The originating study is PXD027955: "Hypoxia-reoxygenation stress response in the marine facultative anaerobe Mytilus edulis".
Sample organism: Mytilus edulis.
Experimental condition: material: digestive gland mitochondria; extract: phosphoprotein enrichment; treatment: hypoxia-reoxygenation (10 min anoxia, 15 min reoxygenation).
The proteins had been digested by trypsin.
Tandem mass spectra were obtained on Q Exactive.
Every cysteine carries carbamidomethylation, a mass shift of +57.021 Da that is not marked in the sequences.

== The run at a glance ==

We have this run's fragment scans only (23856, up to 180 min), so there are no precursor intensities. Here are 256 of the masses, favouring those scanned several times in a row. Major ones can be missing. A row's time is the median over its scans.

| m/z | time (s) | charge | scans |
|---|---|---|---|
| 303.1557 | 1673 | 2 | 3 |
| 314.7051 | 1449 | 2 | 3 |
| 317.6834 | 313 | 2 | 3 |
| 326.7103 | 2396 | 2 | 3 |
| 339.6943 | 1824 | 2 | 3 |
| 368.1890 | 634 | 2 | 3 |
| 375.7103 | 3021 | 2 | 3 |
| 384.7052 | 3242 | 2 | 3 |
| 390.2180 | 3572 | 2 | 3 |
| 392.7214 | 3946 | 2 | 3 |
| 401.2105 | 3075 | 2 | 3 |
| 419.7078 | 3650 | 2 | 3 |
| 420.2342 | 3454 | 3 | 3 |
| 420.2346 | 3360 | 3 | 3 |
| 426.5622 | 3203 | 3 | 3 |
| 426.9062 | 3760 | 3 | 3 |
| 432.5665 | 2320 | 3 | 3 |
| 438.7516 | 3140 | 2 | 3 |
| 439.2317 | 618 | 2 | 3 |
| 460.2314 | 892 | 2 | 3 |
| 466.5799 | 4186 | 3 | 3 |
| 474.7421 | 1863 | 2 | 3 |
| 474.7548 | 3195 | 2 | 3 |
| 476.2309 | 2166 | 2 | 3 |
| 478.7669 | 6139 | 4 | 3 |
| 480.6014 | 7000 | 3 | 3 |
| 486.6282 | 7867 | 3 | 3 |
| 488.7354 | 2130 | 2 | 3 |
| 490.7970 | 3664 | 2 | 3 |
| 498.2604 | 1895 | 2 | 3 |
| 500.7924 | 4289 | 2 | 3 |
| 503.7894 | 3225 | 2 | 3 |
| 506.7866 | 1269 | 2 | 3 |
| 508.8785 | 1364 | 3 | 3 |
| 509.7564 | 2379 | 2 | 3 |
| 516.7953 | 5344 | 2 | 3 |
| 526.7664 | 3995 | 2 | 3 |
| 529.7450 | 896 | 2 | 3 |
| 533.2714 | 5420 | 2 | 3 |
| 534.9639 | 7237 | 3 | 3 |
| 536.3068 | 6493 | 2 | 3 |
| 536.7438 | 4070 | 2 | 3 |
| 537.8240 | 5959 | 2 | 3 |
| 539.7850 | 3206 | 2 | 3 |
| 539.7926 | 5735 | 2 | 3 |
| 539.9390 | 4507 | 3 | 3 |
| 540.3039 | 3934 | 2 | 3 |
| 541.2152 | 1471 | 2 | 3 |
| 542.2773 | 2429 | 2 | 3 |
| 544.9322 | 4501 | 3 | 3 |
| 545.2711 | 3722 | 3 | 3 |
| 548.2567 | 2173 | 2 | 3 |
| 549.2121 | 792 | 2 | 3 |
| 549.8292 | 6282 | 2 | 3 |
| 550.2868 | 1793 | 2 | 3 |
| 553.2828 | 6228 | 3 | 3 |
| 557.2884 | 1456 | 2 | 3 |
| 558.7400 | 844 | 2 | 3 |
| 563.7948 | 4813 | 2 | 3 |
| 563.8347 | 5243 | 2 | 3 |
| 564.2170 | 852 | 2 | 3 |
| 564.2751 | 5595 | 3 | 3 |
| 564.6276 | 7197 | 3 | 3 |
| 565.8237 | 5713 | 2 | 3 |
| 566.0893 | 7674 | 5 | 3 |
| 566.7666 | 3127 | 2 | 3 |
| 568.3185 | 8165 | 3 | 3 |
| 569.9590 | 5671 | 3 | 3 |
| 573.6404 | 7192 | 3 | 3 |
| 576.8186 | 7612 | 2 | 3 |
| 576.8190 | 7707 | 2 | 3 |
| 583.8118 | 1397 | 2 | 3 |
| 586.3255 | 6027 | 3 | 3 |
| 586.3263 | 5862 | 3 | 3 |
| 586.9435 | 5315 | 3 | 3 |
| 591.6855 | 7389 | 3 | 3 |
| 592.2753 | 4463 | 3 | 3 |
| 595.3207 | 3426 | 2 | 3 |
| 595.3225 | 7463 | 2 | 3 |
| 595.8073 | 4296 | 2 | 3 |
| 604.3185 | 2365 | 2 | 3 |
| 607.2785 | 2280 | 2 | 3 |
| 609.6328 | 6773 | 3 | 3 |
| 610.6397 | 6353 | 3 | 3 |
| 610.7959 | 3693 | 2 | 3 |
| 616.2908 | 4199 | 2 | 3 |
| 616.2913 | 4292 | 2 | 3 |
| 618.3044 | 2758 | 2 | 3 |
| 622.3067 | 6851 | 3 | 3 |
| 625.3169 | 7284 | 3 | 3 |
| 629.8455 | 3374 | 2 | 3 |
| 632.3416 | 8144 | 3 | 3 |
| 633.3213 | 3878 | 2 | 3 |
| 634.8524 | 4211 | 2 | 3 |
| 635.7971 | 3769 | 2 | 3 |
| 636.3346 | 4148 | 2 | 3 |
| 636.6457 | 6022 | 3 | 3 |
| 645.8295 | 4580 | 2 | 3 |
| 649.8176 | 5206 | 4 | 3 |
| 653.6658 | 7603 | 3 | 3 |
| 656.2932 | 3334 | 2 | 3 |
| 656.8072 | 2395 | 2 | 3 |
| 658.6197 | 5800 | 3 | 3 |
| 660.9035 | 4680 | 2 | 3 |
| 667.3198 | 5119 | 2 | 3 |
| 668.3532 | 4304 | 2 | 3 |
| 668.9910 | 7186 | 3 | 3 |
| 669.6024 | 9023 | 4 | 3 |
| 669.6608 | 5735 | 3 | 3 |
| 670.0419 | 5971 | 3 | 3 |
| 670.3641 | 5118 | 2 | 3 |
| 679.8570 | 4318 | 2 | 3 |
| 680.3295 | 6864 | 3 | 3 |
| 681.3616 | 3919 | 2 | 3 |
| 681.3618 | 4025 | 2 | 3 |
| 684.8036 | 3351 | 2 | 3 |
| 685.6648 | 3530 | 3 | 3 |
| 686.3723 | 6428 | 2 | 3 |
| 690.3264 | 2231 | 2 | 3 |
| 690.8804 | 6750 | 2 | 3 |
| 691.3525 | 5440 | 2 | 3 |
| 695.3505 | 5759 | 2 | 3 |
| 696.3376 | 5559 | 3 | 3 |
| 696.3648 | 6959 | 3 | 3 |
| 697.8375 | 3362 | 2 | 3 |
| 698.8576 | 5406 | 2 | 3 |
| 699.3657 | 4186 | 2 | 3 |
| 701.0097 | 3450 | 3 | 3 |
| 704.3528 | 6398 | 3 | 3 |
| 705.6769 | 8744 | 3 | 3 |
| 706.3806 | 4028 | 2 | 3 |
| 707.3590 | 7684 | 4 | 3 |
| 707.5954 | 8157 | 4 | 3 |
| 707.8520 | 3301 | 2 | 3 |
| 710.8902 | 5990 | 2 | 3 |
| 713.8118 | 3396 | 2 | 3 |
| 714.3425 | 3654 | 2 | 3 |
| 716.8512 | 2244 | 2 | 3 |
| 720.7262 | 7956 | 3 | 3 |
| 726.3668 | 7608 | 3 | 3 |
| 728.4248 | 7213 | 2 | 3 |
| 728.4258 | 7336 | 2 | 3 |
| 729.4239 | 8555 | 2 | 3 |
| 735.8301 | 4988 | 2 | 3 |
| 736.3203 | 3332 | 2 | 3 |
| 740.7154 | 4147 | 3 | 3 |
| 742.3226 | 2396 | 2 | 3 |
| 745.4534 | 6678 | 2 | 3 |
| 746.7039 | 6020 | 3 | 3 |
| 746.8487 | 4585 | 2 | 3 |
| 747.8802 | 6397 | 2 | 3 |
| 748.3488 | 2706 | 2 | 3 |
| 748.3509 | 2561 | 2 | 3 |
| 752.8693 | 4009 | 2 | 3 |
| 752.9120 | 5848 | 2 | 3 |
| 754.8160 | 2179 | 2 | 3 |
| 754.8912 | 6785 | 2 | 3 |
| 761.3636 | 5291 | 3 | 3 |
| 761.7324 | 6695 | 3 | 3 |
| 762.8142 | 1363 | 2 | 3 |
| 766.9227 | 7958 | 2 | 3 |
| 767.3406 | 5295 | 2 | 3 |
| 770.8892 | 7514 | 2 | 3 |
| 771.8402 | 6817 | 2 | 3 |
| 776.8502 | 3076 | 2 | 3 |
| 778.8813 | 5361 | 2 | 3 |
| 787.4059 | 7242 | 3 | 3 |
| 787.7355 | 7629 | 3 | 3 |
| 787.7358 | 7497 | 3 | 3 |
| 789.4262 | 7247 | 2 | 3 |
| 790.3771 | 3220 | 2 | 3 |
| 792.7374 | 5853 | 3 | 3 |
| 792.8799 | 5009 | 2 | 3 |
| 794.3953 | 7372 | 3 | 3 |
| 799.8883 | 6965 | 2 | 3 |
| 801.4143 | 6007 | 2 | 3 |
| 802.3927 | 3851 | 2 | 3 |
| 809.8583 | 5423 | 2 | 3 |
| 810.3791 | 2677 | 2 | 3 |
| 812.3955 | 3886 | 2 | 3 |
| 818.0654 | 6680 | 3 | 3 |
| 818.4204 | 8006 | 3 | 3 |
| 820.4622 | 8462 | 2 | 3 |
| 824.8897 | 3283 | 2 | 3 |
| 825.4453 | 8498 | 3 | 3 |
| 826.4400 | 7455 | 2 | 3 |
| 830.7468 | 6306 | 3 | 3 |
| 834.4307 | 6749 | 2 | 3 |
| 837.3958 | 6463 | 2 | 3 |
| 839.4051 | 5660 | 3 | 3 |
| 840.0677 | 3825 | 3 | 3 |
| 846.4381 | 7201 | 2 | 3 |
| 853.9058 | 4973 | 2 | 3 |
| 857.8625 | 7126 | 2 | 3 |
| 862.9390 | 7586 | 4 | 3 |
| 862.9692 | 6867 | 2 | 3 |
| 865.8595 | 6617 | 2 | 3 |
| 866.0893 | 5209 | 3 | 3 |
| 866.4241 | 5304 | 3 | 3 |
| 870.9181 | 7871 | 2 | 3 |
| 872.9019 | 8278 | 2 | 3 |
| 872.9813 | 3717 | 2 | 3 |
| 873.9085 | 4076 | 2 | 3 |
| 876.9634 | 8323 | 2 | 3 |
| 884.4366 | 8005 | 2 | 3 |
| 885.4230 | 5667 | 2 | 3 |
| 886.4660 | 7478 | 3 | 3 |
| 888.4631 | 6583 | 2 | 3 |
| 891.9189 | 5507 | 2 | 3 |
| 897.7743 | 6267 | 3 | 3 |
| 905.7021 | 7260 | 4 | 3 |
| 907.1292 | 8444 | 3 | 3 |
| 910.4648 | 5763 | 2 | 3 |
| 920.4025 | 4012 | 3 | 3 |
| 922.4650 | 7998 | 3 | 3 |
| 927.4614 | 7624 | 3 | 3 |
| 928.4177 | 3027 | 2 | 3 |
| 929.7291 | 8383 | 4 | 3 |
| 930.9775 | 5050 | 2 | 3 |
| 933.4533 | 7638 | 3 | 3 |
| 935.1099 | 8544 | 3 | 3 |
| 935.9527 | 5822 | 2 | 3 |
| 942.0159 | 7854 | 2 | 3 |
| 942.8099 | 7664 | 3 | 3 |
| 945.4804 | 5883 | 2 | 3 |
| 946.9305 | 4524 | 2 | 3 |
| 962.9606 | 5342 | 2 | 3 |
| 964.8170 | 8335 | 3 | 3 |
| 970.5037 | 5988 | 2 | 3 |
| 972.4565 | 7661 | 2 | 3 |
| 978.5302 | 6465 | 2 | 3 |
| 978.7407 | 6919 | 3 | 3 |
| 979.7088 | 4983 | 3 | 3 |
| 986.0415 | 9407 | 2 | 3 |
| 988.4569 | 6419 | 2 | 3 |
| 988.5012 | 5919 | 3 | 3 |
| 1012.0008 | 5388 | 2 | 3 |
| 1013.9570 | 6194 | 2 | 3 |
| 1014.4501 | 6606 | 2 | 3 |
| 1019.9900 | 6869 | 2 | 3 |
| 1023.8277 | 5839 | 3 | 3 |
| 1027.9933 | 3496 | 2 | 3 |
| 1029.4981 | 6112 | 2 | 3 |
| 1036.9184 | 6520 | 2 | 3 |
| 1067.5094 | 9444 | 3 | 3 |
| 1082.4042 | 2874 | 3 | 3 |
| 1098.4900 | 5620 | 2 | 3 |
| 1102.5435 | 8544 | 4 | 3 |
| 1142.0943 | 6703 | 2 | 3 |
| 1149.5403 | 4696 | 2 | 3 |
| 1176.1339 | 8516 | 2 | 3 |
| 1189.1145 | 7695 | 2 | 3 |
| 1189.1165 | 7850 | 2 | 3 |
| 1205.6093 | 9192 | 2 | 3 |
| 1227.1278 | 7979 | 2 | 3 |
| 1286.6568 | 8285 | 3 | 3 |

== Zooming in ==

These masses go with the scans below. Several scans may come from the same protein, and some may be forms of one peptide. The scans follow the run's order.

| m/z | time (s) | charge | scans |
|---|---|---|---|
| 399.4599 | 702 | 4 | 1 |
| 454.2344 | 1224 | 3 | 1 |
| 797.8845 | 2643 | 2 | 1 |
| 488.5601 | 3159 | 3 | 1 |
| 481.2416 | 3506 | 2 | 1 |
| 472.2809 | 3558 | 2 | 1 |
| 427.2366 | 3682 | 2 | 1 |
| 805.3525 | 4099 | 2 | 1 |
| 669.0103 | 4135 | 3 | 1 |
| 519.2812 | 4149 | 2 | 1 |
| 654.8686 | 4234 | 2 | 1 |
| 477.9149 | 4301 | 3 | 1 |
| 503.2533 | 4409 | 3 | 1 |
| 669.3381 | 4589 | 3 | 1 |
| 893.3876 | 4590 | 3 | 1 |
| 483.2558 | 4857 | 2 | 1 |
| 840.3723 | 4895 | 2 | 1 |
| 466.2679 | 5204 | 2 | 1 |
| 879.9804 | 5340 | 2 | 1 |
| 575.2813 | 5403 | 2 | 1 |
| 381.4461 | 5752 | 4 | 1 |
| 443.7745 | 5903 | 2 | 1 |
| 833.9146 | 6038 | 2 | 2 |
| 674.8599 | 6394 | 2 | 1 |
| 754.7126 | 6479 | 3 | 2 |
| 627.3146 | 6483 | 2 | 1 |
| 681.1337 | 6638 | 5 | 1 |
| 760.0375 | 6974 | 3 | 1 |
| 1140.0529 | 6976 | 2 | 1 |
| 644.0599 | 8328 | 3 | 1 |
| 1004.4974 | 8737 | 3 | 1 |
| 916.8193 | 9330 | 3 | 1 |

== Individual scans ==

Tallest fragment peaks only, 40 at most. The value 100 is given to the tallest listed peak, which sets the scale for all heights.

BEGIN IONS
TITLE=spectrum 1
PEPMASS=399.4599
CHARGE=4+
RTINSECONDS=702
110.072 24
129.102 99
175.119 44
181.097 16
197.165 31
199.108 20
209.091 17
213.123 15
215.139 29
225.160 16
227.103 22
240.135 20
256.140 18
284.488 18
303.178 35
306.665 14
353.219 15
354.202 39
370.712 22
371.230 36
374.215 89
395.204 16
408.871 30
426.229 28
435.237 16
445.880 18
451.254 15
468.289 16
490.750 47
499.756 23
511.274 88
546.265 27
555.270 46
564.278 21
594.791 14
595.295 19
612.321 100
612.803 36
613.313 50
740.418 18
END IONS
Match: KIEPEEEKTHAQR
Posterior probability: 99%
Lower-ranked matches: none
Interpreted peaks: y1 175.119, y2 303.178, y3 374.215, y4 511.274, y4++ 256.140, y5 612.321, y5++ 306.665, y6 740.418, y6++ 370.712, y7++ 435.237, y8++ 499.756, y9++ 564.278, y10++ 612.803, y10+++ 408.871, b3 371.230, y5-NH3 595.295, y7-H2O++ 426.229, y8-H2O++ 490.750, y9-H2O++ 555.270, b2-NH3 225.160, b3-H2O 353.219, b3-NH3 354.202, b4-NH3 451.254, p-NH3++++ 395.204, int. EP-CO 199.108, int. EP-H2O 209.091, int. EP 227.103, Imm-H 110.072

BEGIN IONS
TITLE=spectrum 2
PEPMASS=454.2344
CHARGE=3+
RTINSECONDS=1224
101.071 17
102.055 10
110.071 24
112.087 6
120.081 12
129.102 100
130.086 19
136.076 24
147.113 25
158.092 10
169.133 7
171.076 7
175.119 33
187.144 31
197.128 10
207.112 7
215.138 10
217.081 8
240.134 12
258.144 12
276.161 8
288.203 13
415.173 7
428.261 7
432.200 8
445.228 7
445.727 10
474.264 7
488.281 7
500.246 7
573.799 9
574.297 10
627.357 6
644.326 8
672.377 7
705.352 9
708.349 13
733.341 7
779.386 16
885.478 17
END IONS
Match: LRDDKDEAEIR at M+1
Posterior probability: 85%
Lower-ranked matches: another sequence or form, 15%
Interpreted peaks: y1 175.119, y2 288.203, y4 488.281, b4 500.246, y1-NH3 158.092, Imm-E 102.055, Imm-R-NH3 112.087

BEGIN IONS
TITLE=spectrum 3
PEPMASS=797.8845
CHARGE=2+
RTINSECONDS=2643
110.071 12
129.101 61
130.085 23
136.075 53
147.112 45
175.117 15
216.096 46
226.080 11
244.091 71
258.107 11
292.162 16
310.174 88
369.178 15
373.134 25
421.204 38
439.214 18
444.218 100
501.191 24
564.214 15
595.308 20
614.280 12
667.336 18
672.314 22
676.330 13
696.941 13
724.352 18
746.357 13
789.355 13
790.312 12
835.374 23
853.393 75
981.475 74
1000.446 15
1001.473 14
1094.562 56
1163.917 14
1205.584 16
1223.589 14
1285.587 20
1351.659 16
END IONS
Match: NEEQLKEEGVEYK
Posterior probability: 99%
Lower-ranked matches: none
Interpreted peaks: y1 147.112, y2 310.174, y3 439.214, y5 595.308, y6 724.352, y7 853.393, y8 981.475, y9 1094.562, y11 1351.659, y11++ 676.330, b2 244.091, b3 373.134, b4 501.191, b5 614.280, b8 1000.446, b11 1285.587, y1-H2O 129.101, y1-NH3 130.085, y2-H2O 292.162, y3-H2O 421.204, y7-H2O 835.374, y10-NH3 1205.584, y11-H2O++ 667.336, b2-H2O 226.080, a2 216.096, p-NH3++ 789.355, int. EQ 258.107, Imm-Y 136.075

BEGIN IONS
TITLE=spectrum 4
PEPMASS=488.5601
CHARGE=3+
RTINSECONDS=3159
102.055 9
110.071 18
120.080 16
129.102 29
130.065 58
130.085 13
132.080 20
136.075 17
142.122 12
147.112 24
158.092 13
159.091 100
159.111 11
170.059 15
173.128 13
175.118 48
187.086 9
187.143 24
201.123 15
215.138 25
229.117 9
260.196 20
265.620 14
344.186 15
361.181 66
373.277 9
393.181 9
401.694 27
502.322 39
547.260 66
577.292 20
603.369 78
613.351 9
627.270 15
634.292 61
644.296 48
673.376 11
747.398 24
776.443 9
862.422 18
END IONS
Match: KRDEDWSWGER
Posterior probability: 99%
Lower-ranked matches: none
Interpreted peaks: y1 175.118, y3 361.181, y4 547.260, y5 634.292, b5 644.296, y1-NH3 158.092, y4-NH3++ 265.620, b5-NH3 627.270, Imm-E 102.055, Imm-W 159.091

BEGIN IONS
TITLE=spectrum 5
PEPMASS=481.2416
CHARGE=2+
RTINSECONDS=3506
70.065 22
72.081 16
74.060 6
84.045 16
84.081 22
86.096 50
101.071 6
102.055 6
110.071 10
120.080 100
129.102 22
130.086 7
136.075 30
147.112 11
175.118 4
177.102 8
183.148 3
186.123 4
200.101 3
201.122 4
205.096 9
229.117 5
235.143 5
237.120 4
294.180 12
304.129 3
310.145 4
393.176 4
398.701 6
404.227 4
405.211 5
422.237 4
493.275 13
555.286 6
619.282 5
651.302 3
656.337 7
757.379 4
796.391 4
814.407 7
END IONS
Match: FGTYAQFK
Posterior probability: 99%
Lower-ranked matches: none
Interpreted peaks: y1 147.112, y2 294.180, y3 422.237, y4 493.275, y5 656.337, y6 757.379, y7 814.407, b2 205.096, y1-H2O 129.102, y1-NH3 130.086, y3-H2O 404.227, y3-NH3 405.211, y7-H2O 796.391, y7-H2O++ 398.701, a2 177.102, int. AQ 200.101, int. GTYA 393.176, Imm-T 74.060, Imm-Q-NH3 84.045, Imm-K-NH3 84.081, Imm-Q 101.071, Imm-F 120.080, Imm-Y 136.075

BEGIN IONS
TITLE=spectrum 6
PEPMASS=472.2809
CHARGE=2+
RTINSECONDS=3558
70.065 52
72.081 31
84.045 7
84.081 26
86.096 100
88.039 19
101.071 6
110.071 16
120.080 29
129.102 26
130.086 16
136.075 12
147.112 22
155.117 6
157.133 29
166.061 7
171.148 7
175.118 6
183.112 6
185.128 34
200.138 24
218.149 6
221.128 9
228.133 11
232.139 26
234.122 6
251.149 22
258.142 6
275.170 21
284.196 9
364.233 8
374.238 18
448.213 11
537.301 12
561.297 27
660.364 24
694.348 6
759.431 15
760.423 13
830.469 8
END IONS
Match: IGIVLTDGR
Posterior probability: 99%
Lower-ranked matches: none
Interpreted peaks: y1 175.118, y2 232.139, y4 448.213, y5 561.297, y6 660.364, y8 830.469, b3 284.196, Imm-V 72.081, Imm-L/I 86.096, Imm-D 88.039

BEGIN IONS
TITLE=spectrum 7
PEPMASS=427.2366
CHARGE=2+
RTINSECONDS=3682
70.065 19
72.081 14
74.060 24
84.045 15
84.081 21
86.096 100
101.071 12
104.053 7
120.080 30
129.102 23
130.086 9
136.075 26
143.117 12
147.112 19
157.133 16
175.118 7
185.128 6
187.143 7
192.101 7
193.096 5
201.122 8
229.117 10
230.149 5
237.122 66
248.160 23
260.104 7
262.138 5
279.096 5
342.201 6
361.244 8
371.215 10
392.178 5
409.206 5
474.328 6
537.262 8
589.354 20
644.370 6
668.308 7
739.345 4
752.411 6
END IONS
Match: TYDLLTK
Posterior probability: 99%
Lower-ranked matches: none
Interpreted peaks: y1 147.112, y2 248.160, y3 361.244, y4 474.328, y5 589.354, y6 752.411, y1-H2O 129.102, y1-NH3 130.086, y2-H2O 230.149, a1 74.060, a2 237.122, int. DL-CO 201.122, int. DL 229.117, int. YD 279.096, int. DLL 342.201, int. YDL 392.178, Imm-K-NH3 84.081, Imm-L/I 86.096, Imm-Y 136.075

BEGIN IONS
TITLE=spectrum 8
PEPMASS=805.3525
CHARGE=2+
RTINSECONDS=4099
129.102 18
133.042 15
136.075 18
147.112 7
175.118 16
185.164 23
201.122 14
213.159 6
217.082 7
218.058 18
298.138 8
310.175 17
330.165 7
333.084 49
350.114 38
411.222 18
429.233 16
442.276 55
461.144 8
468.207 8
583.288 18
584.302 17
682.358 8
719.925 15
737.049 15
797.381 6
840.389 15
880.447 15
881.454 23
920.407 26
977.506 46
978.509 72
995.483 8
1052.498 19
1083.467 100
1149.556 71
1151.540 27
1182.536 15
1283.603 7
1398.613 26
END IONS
Match: CGDQPGPTDVCIYK
Posterior probability: 99%
Lower-ranked matches: none
Interpreted peaks: y1 147.112, y2 310.175, y4 583.288, y5 682.358, y6 797.381, y8 995.483, y9 1052.498, y10 1149.556, b2 218.058, b3 333.084, b4 461.144, y1-H2O 129.102, a1 133.042, int. PGPTD 468.207, Imm-Y 136.075

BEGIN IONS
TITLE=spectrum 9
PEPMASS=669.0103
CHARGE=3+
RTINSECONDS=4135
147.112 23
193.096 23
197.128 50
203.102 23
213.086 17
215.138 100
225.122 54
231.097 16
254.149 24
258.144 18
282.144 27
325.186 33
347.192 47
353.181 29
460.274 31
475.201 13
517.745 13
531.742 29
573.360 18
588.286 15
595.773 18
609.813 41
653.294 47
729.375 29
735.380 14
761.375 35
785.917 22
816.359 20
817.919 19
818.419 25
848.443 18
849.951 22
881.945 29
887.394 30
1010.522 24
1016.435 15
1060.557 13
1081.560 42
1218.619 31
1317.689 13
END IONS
Match: ELGALGM(ox)VHAENGHLIAEK
Posterior probability: 99%
Lower-ranked matches: none
Interpreted peaks: y1 147.112, y3 347.192, y4 460.274, y5 573.360, y9 1010.522, y10 1081.560, y11 1218.619, y11++ 609.813, y12 1317.689, y14++ 761.375, y15++ 817.919, y17++ 881.945, y2-H2O 258.144, y14-CH4SO++ 729.375, y15-CH4SO++ 785.917, y17-CH4SO++ 849.951, b2-H2O 225.122, b3-H2O 282.144, b4-H2O 353.181, a2 215.138, y15++ 13C 818.419

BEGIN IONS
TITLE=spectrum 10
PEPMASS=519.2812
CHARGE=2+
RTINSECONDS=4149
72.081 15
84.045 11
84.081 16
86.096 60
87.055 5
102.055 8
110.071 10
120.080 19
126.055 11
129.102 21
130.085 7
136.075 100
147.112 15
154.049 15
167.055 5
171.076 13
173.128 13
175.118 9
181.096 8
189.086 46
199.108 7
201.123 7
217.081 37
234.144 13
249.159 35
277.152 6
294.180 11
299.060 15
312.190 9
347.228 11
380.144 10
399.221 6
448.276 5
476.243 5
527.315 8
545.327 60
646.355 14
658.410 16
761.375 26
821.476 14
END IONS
Match: SEYLPTLSK
Posterior probability: 99%
Lower-ranked matches: none
Interpreted peaks: y1 147.112, y2 234.144, y3 347.228, y4 448.276, y5 545.327, y6 658.410, y7 821.476, b2 217.081, b3 380.144, y1-H2O 129.102, y1-NH3 130.085, y5-H2O 527.315, a2 189.086, int. LS-CO 173.128, int. PT-H2O 181.096, int. PT 199.108, int. LS 201.123, int. YL-CO 249.159, int. YL 277.152, int. LPT-H2O 294.180, int. LPT 312.190, int. PTLS 399.221, Imm-E-H2O 84.045, Imm-K-NH3 84.081, Imm-L/I 86.096, Imm-E 102.055, Imm-Y 136.075

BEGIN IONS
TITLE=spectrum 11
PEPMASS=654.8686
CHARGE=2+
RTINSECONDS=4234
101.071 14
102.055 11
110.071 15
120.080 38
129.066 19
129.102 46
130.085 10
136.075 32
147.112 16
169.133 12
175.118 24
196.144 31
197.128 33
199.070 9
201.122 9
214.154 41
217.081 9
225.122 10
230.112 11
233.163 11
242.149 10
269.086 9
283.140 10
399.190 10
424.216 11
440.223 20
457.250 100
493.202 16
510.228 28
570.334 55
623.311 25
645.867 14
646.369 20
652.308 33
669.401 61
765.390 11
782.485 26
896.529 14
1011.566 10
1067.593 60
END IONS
Match: QIGNNLVIPGGAR
Posterior probability: 90%
Lower-ranked matches: none
Interpreted peaks: y1 175.118, y5 457.250, y6 570.334, y7 669.401, y8 782.485, y9 896.529, y11 1067.593, b2 242.149, y5-NH3 440.223, b2-NH3 225.122, b5-NH3 510.228, b6-NH3 623.311, a1 101.071, a2 214.154, p-H2O++ 645.867, int. GA 129.066, int. PGGA 283.140, p-H2O++ 13C 646.369

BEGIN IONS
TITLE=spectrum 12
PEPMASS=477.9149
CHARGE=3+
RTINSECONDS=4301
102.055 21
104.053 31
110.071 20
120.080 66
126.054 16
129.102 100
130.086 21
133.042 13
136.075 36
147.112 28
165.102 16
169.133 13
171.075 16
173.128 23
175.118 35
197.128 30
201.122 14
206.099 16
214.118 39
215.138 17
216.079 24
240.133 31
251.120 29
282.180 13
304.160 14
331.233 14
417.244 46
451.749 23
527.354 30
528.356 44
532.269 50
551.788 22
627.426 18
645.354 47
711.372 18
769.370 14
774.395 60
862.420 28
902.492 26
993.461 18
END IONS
Match: ESIAEKELDLER
Posterior probability: 99%
Lower-ranked matches: none
Interpreted peaks: y1 175.118, y2 304.160, y3 417.244, y4 532.269, y5 645.354, y6 774.395, y7 902.492, y7++ 451.749, y9++ 551.788, b7-H2O 769.370, a1 102.055

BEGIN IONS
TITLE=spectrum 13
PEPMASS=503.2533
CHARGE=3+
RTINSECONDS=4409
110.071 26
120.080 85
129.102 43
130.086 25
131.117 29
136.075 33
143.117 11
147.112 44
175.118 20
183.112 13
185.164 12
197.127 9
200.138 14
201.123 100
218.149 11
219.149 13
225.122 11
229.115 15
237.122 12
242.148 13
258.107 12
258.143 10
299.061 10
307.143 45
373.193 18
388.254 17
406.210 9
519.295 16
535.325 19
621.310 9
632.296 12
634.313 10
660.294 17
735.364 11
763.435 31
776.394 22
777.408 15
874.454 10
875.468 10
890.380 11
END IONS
Match: VSDRDSITDLVCK
Posterior probability: 99%
Lower-ranked matches: none
Interpreted peaks: y1 147.112, y2 307.143, y3 406.210, y4 519.295, y6 735.364, b6 660.294, y1-H2O 129.102, y1-NH3 130.086, a6 632.296

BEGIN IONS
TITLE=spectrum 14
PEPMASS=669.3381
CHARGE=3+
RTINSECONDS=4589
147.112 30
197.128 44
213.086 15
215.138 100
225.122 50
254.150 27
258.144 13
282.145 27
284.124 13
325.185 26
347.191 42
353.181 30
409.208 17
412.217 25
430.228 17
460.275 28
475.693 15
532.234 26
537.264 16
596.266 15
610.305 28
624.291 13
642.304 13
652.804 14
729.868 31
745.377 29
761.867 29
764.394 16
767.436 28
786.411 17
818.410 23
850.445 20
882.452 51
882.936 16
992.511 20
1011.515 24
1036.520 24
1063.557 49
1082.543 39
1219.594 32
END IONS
Compared with scan 9, this peptide measures about 0.98 Da heavier. The peaks in common include that scan's y1, y3 and y4. Moved by the same mass, divided by the ion's charge: scan 9's y9 to 1011.515, y10 to 1082.543, y11 to 1219.594, y11++ to 610.305, y14++ to 761.867.
Match: ELGALGM(ox)VHAEN(deam)GHLIAEK
Posterior probability: 98%
Lower-ranked matches: none
Interpreted peaks: y1 147.112, y3 347.191, y4 460.275, y7 767.436, y9 1011.515, y10 1082.543, y11 1219.594, y11++ 610.305, y14++ 761.867, y15++ 818.410, y2-H2O 258.144, y14-CH4SO++ 729.868, y15-CH4SO++ 786.411, b2-H2O 225.122, b3-H2O 282.145, b4-H2O 353.181, a2 215.138

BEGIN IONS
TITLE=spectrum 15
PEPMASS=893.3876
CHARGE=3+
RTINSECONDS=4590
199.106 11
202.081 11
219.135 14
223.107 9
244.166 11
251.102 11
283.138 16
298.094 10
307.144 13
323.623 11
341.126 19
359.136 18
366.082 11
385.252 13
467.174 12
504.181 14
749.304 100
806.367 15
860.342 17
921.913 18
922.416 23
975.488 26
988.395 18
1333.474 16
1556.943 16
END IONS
Match: CPTYSN(deam)LPSICHLEQQPGQCCK
Posterior probability: 25%
Lower-ranked matches: CPTYSNLPSICHLEQ(deam)QPGQCCK, 20%; CPTYSNLPSICHLEQQ(deam)PGQCCK, 10%; another sequence or form, 45%
Interpreted peaks for the first candidate: y2 307.144, y3 467.174, y6 749.304, b3 359.136, y7-NH3 860.342, y8-NH3 988.395, b3-H2O 341.126, b4-H2O 504.181, int. PT 199.106, int. YS-CO 223.107, int. YS 251.102, int. QPG 283.138, int. CH 298.094

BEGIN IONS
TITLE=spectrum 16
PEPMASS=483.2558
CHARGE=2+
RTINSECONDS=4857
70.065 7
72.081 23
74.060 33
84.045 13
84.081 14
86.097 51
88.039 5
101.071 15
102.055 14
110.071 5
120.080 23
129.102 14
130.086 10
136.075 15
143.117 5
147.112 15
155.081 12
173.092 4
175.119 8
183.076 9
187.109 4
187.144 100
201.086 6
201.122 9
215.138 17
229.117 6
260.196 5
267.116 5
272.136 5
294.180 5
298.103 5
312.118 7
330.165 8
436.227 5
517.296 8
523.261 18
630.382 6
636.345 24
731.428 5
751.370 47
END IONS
Match: TLDLSFNR
Posterior probability: 99%
Lower-ranked matches: none
Interpreted peaks: y1 175.119, y3 436.227, y4 523.261, y5 636.345, y6 751.370, b2 215.138, b3 330.165, y2-NH3 272.136, a1 74.060, a2 187.144, int. LS 201.122, int. LD 229.117, Imm-L/I 86.097, Imm-D 88.039, Imm-F 120.080

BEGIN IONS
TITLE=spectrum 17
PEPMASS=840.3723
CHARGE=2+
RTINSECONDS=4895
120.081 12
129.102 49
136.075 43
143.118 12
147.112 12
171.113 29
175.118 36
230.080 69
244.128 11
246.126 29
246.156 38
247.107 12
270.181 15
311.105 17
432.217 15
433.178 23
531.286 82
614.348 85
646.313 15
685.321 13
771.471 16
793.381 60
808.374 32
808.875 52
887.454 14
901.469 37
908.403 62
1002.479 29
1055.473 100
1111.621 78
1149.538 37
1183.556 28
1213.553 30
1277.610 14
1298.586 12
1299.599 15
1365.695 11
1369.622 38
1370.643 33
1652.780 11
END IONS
Match: YM(ox)ADKFDFDVGEAR
Posterior probability: 99%
Lower-ranked matches: none
Interpreted peaks: y1 175.118, y2 246.156, y4 432.217, y5 531.286, y6 646.313, y7 793.381, y8 908.403, y9 1055.473, y10 1183.556, y11 1298.586, y12 1369.622, y12++ 685.321, b2 311.105, b2-CH4SO 247.107, p-CH4SO++ 808.374, int. DK 244.128, Imm-F 120.081, Imm-Y 136.075, p-CH4SO++ 13C 808.875, y11 13C 1299.599

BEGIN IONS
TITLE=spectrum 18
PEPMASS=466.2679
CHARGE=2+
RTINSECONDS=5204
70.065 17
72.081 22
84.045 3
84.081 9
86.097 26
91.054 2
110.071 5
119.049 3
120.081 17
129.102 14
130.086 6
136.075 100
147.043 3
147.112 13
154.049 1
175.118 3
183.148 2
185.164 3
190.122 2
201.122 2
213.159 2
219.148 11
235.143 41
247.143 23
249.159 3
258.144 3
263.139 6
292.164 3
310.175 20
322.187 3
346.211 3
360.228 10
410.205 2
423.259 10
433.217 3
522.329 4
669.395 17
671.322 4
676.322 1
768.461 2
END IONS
Match: YVFVLYK
Posterior probability: 99%
Lower-ranked matches: none
Interpreted peaks: y1 147.112, y2 310.175, y3 423.259, y4 522.329, y5 669.395, y6 768.461, b2 263.139, b3 410.205, y1-H2O 129.102, y1-NH3 130.086, y2-H2O 292.164, a2 235.143, int. VL-CO 185.164, int. VL 213.159, int. VF-CO 219.148, int. VF 247.143, int. VFV 346.211, int. FVL 360.228, Imm-V 72.081, Imm-K-NH3 84.081, Imm-L/I 86.097, Imm-F 120.081, Imm-Y 136.075

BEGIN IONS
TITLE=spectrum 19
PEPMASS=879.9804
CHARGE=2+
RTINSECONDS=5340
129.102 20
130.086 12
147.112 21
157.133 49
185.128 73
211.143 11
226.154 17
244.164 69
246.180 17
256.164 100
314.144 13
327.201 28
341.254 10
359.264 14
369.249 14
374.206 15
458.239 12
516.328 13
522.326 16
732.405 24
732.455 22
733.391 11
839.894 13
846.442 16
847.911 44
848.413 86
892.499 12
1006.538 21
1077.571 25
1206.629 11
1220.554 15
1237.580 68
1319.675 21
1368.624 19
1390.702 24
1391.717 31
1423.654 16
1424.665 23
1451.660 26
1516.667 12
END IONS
Match: AIAIANQANCPLYIVK
Posterior probability: 99%
Lower-ranked matches: none
Interpreted peaks: y1 147.112, y2 246.180, y3 359.264, y4 522.326, y6 732.455, y7 892.499, y8 1006.538, y9 1077.571, y11 1319.675, y12 1390.702, b2 185.128, b3 256.164, b4 369.249, y1-H2O 129.102, y1-NH3 130.086, y3-H2O 341.254, a2 157.133, int. PL 211.143, int. ANQ 314.144, int. PLY 374.206, y12 13C 1391.717
Probable second peptide in the scan: RVFITDNFEDMM(ox)PK/2 at m/z 879.91, with y2 244.164, b4 516.328, b6 732.405, b7 846.442, b10 1237.580, b11 1368.624

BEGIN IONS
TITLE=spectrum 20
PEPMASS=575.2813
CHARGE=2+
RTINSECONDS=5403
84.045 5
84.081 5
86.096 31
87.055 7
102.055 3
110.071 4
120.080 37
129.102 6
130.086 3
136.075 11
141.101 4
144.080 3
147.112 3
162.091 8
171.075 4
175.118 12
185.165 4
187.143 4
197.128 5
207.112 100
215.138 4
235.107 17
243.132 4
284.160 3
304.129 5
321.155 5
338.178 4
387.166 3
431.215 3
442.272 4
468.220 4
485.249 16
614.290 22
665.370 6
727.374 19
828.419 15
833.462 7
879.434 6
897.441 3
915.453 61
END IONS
Match: SFSTLEFYR
Posterior probability: 99%
Lower-ranked matches: none
Interpreted peaks: y1 175.118, y2 338.178, y3 485.249, y4 614.290, y5 727.374, y6 828.419, y7 915.453, b2 235.107, y2-NH3 321.155, y3-NH3 468.220, y7-H2O 897.441, b3-H2O 304.129, a2 207.112, int. TL-CO 187.143, int. TL-H2O 197.128, int. TL 215.138, int. LE 243.132, int. STLE 431.215, Imm-E-H2O 84.045, Imm-L/I 86.096, Imm-E 102.055, Imm-F 120.080, Imm-Y 136.075

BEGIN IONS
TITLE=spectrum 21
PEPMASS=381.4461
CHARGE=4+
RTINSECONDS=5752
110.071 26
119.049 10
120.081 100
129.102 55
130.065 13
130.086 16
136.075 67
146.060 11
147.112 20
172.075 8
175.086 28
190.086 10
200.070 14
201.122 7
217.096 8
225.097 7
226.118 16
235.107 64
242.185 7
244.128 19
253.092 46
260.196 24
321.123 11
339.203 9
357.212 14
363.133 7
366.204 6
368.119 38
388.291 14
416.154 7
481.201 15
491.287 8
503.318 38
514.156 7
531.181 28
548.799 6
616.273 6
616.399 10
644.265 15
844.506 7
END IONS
Match: DFYDHDLIDKLK at M+1
Posterior probability: 99%
Lower-ranked matches: none
Interpreted peaks: y1 147.112, y2 260.196, y3 388.291, y4 503.318, y5 616.399, y7 844.506, y8++ 491.287, y9++ 548.799, y9+++ 366.204, y1-H2O 129.102, y1-NH3 130.086, y2-H2O 242.185, a2 235.107, int. DH-CO 225.097, int. DK 244.128, int. DH 253.092, int. IDK 357.212, int. DHD 368.119, int. YDH 416.154, int. DHDL 481.201, int. YDHD 531.181, Imm-H 110.071, Imm-F 120.081, Imm-Y 136.075

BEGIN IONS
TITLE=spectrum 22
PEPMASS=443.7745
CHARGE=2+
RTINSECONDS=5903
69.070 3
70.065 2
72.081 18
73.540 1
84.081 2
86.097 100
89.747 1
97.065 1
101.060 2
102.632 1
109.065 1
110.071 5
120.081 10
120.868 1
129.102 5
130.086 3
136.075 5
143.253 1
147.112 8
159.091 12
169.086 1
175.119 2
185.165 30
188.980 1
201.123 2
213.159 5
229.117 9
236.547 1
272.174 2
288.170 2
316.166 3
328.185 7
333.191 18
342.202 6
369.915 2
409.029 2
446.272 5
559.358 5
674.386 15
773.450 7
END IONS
Match: IVDLLWK
Posterior probability: 99%
Lower-ranked matches: none
Interpreted peaks: y1 147.112, y2 333.191, y3 446.272, y4 559.358, y5 674.386, y6 773.450, b2 213.159, b3 328.185, y1-H2O 129.102, y1-NH3 130.086, y2-NH3 316.166, a2 185.165, int. DL-CO 201.123, int. DL 229.117, int. DLL 342.202, Imm-V 72.081, Imm-K-NH3 84.081, Imm-L/I 86.097, Imm-W 159.091

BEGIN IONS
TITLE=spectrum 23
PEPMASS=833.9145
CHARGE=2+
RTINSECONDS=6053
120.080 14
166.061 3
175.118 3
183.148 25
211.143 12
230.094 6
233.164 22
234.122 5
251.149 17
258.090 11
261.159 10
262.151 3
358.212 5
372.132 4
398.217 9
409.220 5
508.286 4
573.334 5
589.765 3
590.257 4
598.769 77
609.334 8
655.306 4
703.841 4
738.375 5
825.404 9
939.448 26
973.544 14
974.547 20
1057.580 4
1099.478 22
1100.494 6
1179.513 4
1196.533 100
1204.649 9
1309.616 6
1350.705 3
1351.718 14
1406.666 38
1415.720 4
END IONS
Match: FIPLPCNSETVFSR
Posterior probability: 99%
Lower-ranked matches: none
Interpreted peaks: y1 175.118, y2 262.151, y3 409.220, y4 508.286, y5 609.334, y6 738.375, y7 825.404, y8 939.448, y9 1099.478, y10 1196.533, y10++ 598.769, y11 1309.616, y11++ 655.306, y12 1406.666, y12++ 703.841, b2 261.159, b3 358.212, y10-NH3 1179.513, y10-H2O++ 589.765, y10-NH3++ 590.257, a2 233.164, int. IP-CO 183.148, int. IP 211.143, int. PC-CO 230.094, int. PC 258.090, int. PCN 372.132, Imm-F 120.080

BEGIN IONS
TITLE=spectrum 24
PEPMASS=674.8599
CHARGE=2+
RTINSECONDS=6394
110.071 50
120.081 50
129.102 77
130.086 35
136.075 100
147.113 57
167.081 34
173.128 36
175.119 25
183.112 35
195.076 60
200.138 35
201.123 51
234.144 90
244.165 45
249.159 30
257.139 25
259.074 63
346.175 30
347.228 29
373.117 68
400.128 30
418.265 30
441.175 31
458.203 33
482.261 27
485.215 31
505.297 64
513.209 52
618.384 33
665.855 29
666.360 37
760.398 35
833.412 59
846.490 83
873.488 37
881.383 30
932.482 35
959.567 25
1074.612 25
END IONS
Match: QM(ox)NIDLLSALSK
Posterior probability: 99%
Lower-ranked matches: none
Interpreted peaks: y1 147.113, y2 234.144, y3 347.228, y4 418.265, y5 505.297, y6 618.384, y8 846.490, y9 959.567, y1-H2O 129.102, y1-NH3 130.086, b2-NH3 259.074, b3-NH3 373.117, b4-H2O 485.215, p-H2O++ 665.855, p-H2O++ 13C 666.360

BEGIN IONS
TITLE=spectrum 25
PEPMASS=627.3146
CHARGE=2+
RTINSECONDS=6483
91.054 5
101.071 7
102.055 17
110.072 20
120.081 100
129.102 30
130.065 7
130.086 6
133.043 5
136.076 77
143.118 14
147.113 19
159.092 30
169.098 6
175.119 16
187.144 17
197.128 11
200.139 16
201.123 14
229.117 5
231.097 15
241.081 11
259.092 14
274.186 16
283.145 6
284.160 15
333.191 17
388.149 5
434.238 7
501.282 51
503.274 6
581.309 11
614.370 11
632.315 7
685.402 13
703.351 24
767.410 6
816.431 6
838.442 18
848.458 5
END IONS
Match: EEFYALPAWK
Posterior probability: 99%
Lower-ranked matches: none
Interpreted peaks: y1 147.113, y2 333.191, y4 501.282, y5 614.370, y6 685.402, y7 848.458, b2 259.092, y1-H2O 129.102, y1-NH3 130.086, b2-H2O 241.081, b3-H2O 388.149, a1 102.055, a2 231.097, int. PA 169.098, Imm-F 120.081, Imm-Y 136.076, Imm-W 159.092

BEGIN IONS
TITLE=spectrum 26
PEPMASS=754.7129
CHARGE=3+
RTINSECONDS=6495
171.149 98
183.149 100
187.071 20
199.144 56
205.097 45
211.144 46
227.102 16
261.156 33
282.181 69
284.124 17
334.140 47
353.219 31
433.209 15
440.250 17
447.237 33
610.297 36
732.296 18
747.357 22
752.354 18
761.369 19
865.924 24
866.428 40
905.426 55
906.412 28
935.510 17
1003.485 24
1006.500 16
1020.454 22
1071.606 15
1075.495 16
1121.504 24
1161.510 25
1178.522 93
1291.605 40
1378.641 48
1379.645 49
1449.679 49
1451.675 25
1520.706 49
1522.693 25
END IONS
Match: VVFGEPIAASLGTDGTHYWNK
Posterior probability: 99%
Lower-ranked matches: none
Interpreted peaks: y2 261.156, y3 447.237, y4 610.297, y5 747.357, y7 905.426, y8 1020.454, y9 1121.504, y10 1178.522, y11 1291.605, y12 1378.641, y13 1449.679, y14 1520.706, y16++ 865.924, b2 199.144, y14-NH3++ 752.354, a2 171.149, int. PI-CO 183.149, int. GE 187.071, int. FG 205.097, int. PI 211.144, int. EP 227.102, int. PIA 282.181, int. GEP 284.124, int. FGE 334.140, int. PIAA 353.219, int. VFGE 433.209, int. PIAAS 440.250, y16++ 13C 866.428, y12 13C 1379.645

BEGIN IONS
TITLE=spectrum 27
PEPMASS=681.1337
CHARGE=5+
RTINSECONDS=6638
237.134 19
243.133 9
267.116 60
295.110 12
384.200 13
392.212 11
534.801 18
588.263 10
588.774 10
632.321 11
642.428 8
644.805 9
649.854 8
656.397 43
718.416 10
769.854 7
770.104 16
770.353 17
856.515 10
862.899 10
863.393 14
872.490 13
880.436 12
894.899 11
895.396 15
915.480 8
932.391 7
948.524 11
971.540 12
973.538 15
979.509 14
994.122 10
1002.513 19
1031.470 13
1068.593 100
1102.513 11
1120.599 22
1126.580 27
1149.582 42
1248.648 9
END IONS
Match: LVIPGGIDTHTHMQLPFM(ox)GTHAVDDFYSGTK
Posterior probability: 55%
Lower-ranked matches: another sequence or form, 45%
Interpreted peaks: y4 392.212, y8 932.391, y9 1031.470, y10 1102.513, y16++ 894.899, y16-CH4SO++ 862.899, y16-CH4SO++ 13C 863.393, y16++ 13C 895.396

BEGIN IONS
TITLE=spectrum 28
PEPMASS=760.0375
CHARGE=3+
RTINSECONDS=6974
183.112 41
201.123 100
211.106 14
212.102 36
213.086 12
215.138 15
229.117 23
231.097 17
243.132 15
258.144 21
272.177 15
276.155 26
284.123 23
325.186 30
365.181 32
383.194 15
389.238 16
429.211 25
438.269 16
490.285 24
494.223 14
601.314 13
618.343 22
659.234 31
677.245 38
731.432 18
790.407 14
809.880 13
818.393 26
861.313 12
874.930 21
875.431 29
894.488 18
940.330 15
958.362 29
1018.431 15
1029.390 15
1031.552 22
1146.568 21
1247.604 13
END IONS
Match: EVATEINNNFDHYIQTLEK
Posterior probability: 99%
Lower-ranked matches: none
Interpreted peaks: y2 276.155, y3 389.238, y4 490.285, y5 618.343, y6 731.432, y7 894.488, y8 1031.552, y9 1146.568, y13++ 818.393, y14++ 874.930, b2 229.117, y2-H2O 258.144, y5-NH3 601.314, y13-NH3++ 809.880, b2-H2O 211.106, b4-H2O 383.194, a2 201.123, int. TE-H2O 213.086, int. TL 215.138, int. TE 231.097, int. EI 243.132, y14++ 13C 875.431

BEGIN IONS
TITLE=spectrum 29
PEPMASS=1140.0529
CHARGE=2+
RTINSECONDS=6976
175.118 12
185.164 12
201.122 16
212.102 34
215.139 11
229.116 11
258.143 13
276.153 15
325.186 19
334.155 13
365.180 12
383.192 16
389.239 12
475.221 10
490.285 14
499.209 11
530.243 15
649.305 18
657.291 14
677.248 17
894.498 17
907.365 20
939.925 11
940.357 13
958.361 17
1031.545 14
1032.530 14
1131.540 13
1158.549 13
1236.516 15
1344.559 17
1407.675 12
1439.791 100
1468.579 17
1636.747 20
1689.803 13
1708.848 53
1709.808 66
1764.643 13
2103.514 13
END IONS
Match: EVATEINN(deam)NFDHYIQTLEK
Posterior probability: 45%
Lower-ranked matches: EVATEINNNFDHYIQTLEK at M+1, 35%; EVATEIN(deam)NNFDHYIQTLEK, 10%
The extra dalton could be deamidation or an isotope peak.
Interpreted peaks for the first candidate: y2 276.153, y3 389.239, y4 490.285, y7 894.498, y8 1031.545, y11 1407.675, y13 1636.747, b2 229.116, b5 530.243, y2-H2O 258.143, b4-H2O 383.192, a2 201.122

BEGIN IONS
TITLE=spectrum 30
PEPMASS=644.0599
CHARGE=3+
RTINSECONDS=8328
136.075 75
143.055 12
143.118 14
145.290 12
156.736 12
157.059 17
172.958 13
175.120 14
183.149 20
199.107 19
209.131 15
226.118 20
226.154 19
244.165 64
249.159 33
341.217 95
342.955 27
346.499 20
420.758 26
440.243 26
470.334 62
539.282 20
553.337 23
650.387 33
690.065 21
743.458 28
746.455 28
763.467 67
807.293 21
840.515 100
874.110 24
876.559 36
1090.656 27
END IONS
Match: IPIPQTLIVDPTAIITPK
Posterior probability: 90%
Lower-ranked matches: none
Interpreted peaks: y2 244.165, y7 743.458, y8 840.515, y8++ 420.758, b6 650.387, b7 763.467, b8 876.559, b10 1090.656, y2-H2O 226.154, b7-NH3 746.455, a2 183.149, int. PT 199.107, int. PQ 226.118, int. PQTLI 553.337

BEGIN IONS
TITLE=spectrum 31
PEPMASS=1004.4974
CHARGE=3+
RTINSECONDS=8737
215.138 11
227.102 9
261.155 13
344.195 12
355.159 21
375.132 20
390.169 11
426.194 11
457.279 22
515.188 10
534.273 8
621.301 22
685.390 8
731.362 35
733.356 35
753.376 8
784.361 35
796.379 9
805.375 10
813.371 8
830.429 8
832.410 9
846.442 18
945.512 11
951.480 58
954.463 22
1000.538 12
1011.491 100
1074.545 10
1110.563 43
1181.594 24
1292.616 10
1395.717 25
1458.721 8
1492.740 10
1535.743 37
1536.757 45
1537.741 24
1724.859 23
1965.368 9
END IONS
Match: IM(ox)EPVFLVEIQCPEQAVGGIYSCLNK at M+1
Posterior probability: 98%
Lower-ranked matches: none
Interpreted peaks: y2 261.155, y4 534.273, y5 621.301, y6 784.361, y8 954.463, y9 1011.491, y10 1110.563, y11 1181.594, y14 1535.743, b3 390.169, b6 733.356, b7 846.442, b8 945.512, b9 1074.545, y12-NH3 1292.616, b12-NH3 1458.721, int. EP 227.102, int. PVF 344.195, int. PEQ 355.159, int. PEQA 426.194, int. PVFL 457.279, int. QCPE 515.188, int. PVFLVE 685.390, y14 13C 1536.757

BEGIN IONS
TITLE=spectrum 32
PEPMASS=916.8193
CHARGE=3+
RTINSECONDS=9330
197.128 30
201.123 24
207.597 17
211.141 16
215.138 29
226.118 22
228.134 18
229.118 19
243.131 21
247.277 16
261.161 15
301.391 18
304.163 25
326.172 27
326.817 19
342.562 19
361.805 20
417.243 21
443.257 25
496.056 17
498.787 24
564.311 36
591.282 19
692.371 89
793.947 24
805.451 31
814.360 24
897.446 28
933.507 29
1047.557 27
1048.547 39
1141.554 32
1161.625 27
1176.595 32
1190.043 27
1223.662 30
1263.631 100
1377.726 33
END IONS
Match: EIEPVESLVNLFISENQIQFIER at M+2
Posterior probability: 98%
Lower-ranked matches: none
Interpreted peaks: y2 304.163, y3 417.243, y4 564.311, y5 692.371, y6 805.451, y7 933.507, y8 1047.557, y9 1176.595, y10 1263.631, b2 243.131, b8 897.446, b11 1223.662, a2 215.138, int. PV 197.128, int. SL 201.123, int. NL 228.134, int. VE 229.118, int. LF 261.161, int. EPV 326.172

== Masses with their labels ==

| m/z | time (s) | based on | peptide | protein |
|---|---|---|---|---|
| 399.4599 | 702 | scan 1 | KIEPEEEKTHAQR | Large ribosomal subunit protein mL38 (A0A8S3UYT4) |
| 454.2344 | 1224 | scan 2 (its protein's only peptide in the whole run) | LRDDKDEAEIR at M+1 | RASEF (A0A8S3SJR4) (rests on one peptide) |
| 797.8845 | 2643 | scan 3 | NEEQLKEEGVEYK | Dihydrolipoyl dehydrogenase (A0A8S3UE98) |
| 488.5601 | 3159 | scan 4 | KRDEDWSWGER | GIF (A0A8S3S0R7) |
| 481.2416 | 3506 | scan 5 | FGTYAQFK | ABCA5 (A0A8S3UP62) |
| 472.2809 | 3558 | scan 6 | IGIVLTDGR | COL6A (A0A8S3QWQ5) |
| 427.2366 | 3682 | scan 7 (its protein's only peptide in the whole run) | TYDLLTK | AFG3 (A0A8S3TCP5) (rests on one peptide) |
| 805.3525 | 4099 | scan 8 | CGDQPGPTDVCIYK | COL6A (A0A8S3QWQ5) |
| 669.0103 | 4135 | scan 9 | ELGALGM(ox)VHAENGHLIAEK | dihydropyrimidinase (A0A8S3UCQ4) |
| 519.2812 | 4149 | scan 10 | SEYLPTLSK | Lipase maturation factor (A0A8S3QCE1) |
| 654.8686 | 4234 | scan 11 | QIGNNLVIPGGAR | dihydropyrimidinase (A0A8S3UCQ4) |
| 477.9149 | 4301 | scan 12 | ESIAEKELDLER | Large ribosomal subunit protein mL38 (A0A8S3UYT4) |
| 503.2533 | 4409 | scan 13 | VSDRDSITDLVCK | ABCA5 (A0A8S3UP62) |
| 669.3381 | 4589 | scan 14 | ELGALGM(ox)VHAEN(deam)GHLIAEK | dihydropyrimidinase (A0A8S3UCQ4) |
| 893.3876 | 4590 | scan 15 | CPTYSN(deam)LPSICHLEQQPGQCCK (only a guess) | COL6A (A0A8S3QWQ5), if the peptide is right |
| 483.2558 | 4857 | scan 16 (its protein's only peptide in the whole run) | TLDLSFNR | Uncharacterized protein (A0A8S3V091) (rests on one peptide) |
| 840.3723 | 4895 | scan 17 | YM(ox)ADKFDFDVGEAR | EEF2 (A0A8S3SSX2) |
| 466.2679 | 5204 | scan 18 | YVFVLYK | Large ribosomal subunit protein mL38 (A0A8S3UYT4) |
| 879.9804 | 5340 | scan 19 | AIAIANQANCPLYIVK | a variant or close relative of dihydropyrimidinase (A0A8S3UCQ4) |
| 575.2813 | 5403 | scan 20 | SFSTLEFYR | Large ribosomal subunit protein mL38 (A0A8S3UYT4) |
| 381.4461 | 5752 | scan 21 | DFYDHDLIDKLK at M+1 | GIF (A0A8S3S0R7) |
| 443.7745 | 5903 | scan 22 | IVDLLWK | GLRA2 (A0A8S3TV94) |
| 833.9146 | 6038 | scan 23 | FIPLPCNSETVFSR | dihydropyrimidinase (A0A8S3UCQ4) |
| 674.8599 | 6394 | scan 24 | QM(ox)NIDLLSALSK | GIF (A0A8S3S0R7) |
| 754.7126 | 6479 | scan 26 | VVFGEPIAASLGTDGTHYWNK | dihydropyrimidinase (A0A8S3UCQ4) |
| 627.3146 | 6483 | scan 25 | EEFYALPAWK | SVIL (A0A8S3S181) |
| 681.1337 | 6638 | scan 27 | LVIPGGIDTHTHMQLPFM(ox)GTHAVDDFYSGTK (uncertain) | dihydropyrimidinase (A0A8S3UCQ4), if the peptide is right |
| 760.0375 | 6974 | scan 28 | EVATEINNNFDHYIQTLEK | B30.2/SPRY domain-containing protein (A0A8S3UXC0) |
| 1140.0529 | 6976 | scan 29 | EVATEINN(deam)NFDHYIQTLEK (uncertain) | B30.2/SPRY domain-containing protein (A0A8S3UXC0) |
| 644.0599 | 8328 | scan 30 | IPIPQTLIVDPTAIITPK | SVIL (A0A8S3S181) |
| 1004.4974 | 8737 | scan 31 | IM(ox)EPVFLVEIQCPEQAVGGIYSCLNK at M+1 | EEF2 (A0A8S3SSX2) |
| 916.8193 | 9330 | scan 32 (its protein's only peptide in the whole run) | EIEPVESLVNLFISENQIQFIER at M+2 | Uncharacterized protein (A0A8S3V091) (rests on one peptide) |

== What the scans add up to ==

- Scans 1, 12, 18 and 20: 4 peptides of Large ribosomal subunit protein mL38 (MEDL_59263, A0A8S3UYT4). These scans cover residues 28-40, 78-89, 236-242 and 265-273 of its 408 residues.
- Scans 4, 21 and 24: 3 peptides of GIF (MEDL_28528, A0A8S3S0R7). These scans cover residues 60-70, 100-111 and 141-152 of its 427 residues.
- Scans 5 and 13: 2 peptides of ABCA5 (MEDL_57467, A0A8S3UP62). These scans cover residues 719-731 and 1562-1569 of its 1639 residues.
- Scans 6 and 8: 2 peptides of COL6A (MEDL_15812, A0A8S3QWQ5). These scans cover residues 1059-1067 and 1475-1488 of its 2382 residues. Scan 15 may belong here too.
- Scans 9, 11, 14, 19, 23 and 26: 5 peptides of dihydropyrimidinase (MEDL_51072, A0A8S3UCQ4) or of its close relatives. Scan 27 may belong here too.
- Scans 16 and 32: 2 peptides of Uncharacterized protein (MEDL_62856, A0A8S3V091). These scans cover residues 104-111 and 258-280 of its 313 residues.
- Scans 17 and 31: 2 peptides of EEF2 (MEDL_37156, A0A8S3SSX2). These scans cover residues 333-346 and 439-464 of its 520 residues.
- Scans 25 and 30: 2 peptides of SVIL (MEDL_26651, A0A8S3S181). These scans cover residues 751-768 and 1691-1700 of its 1711 residues.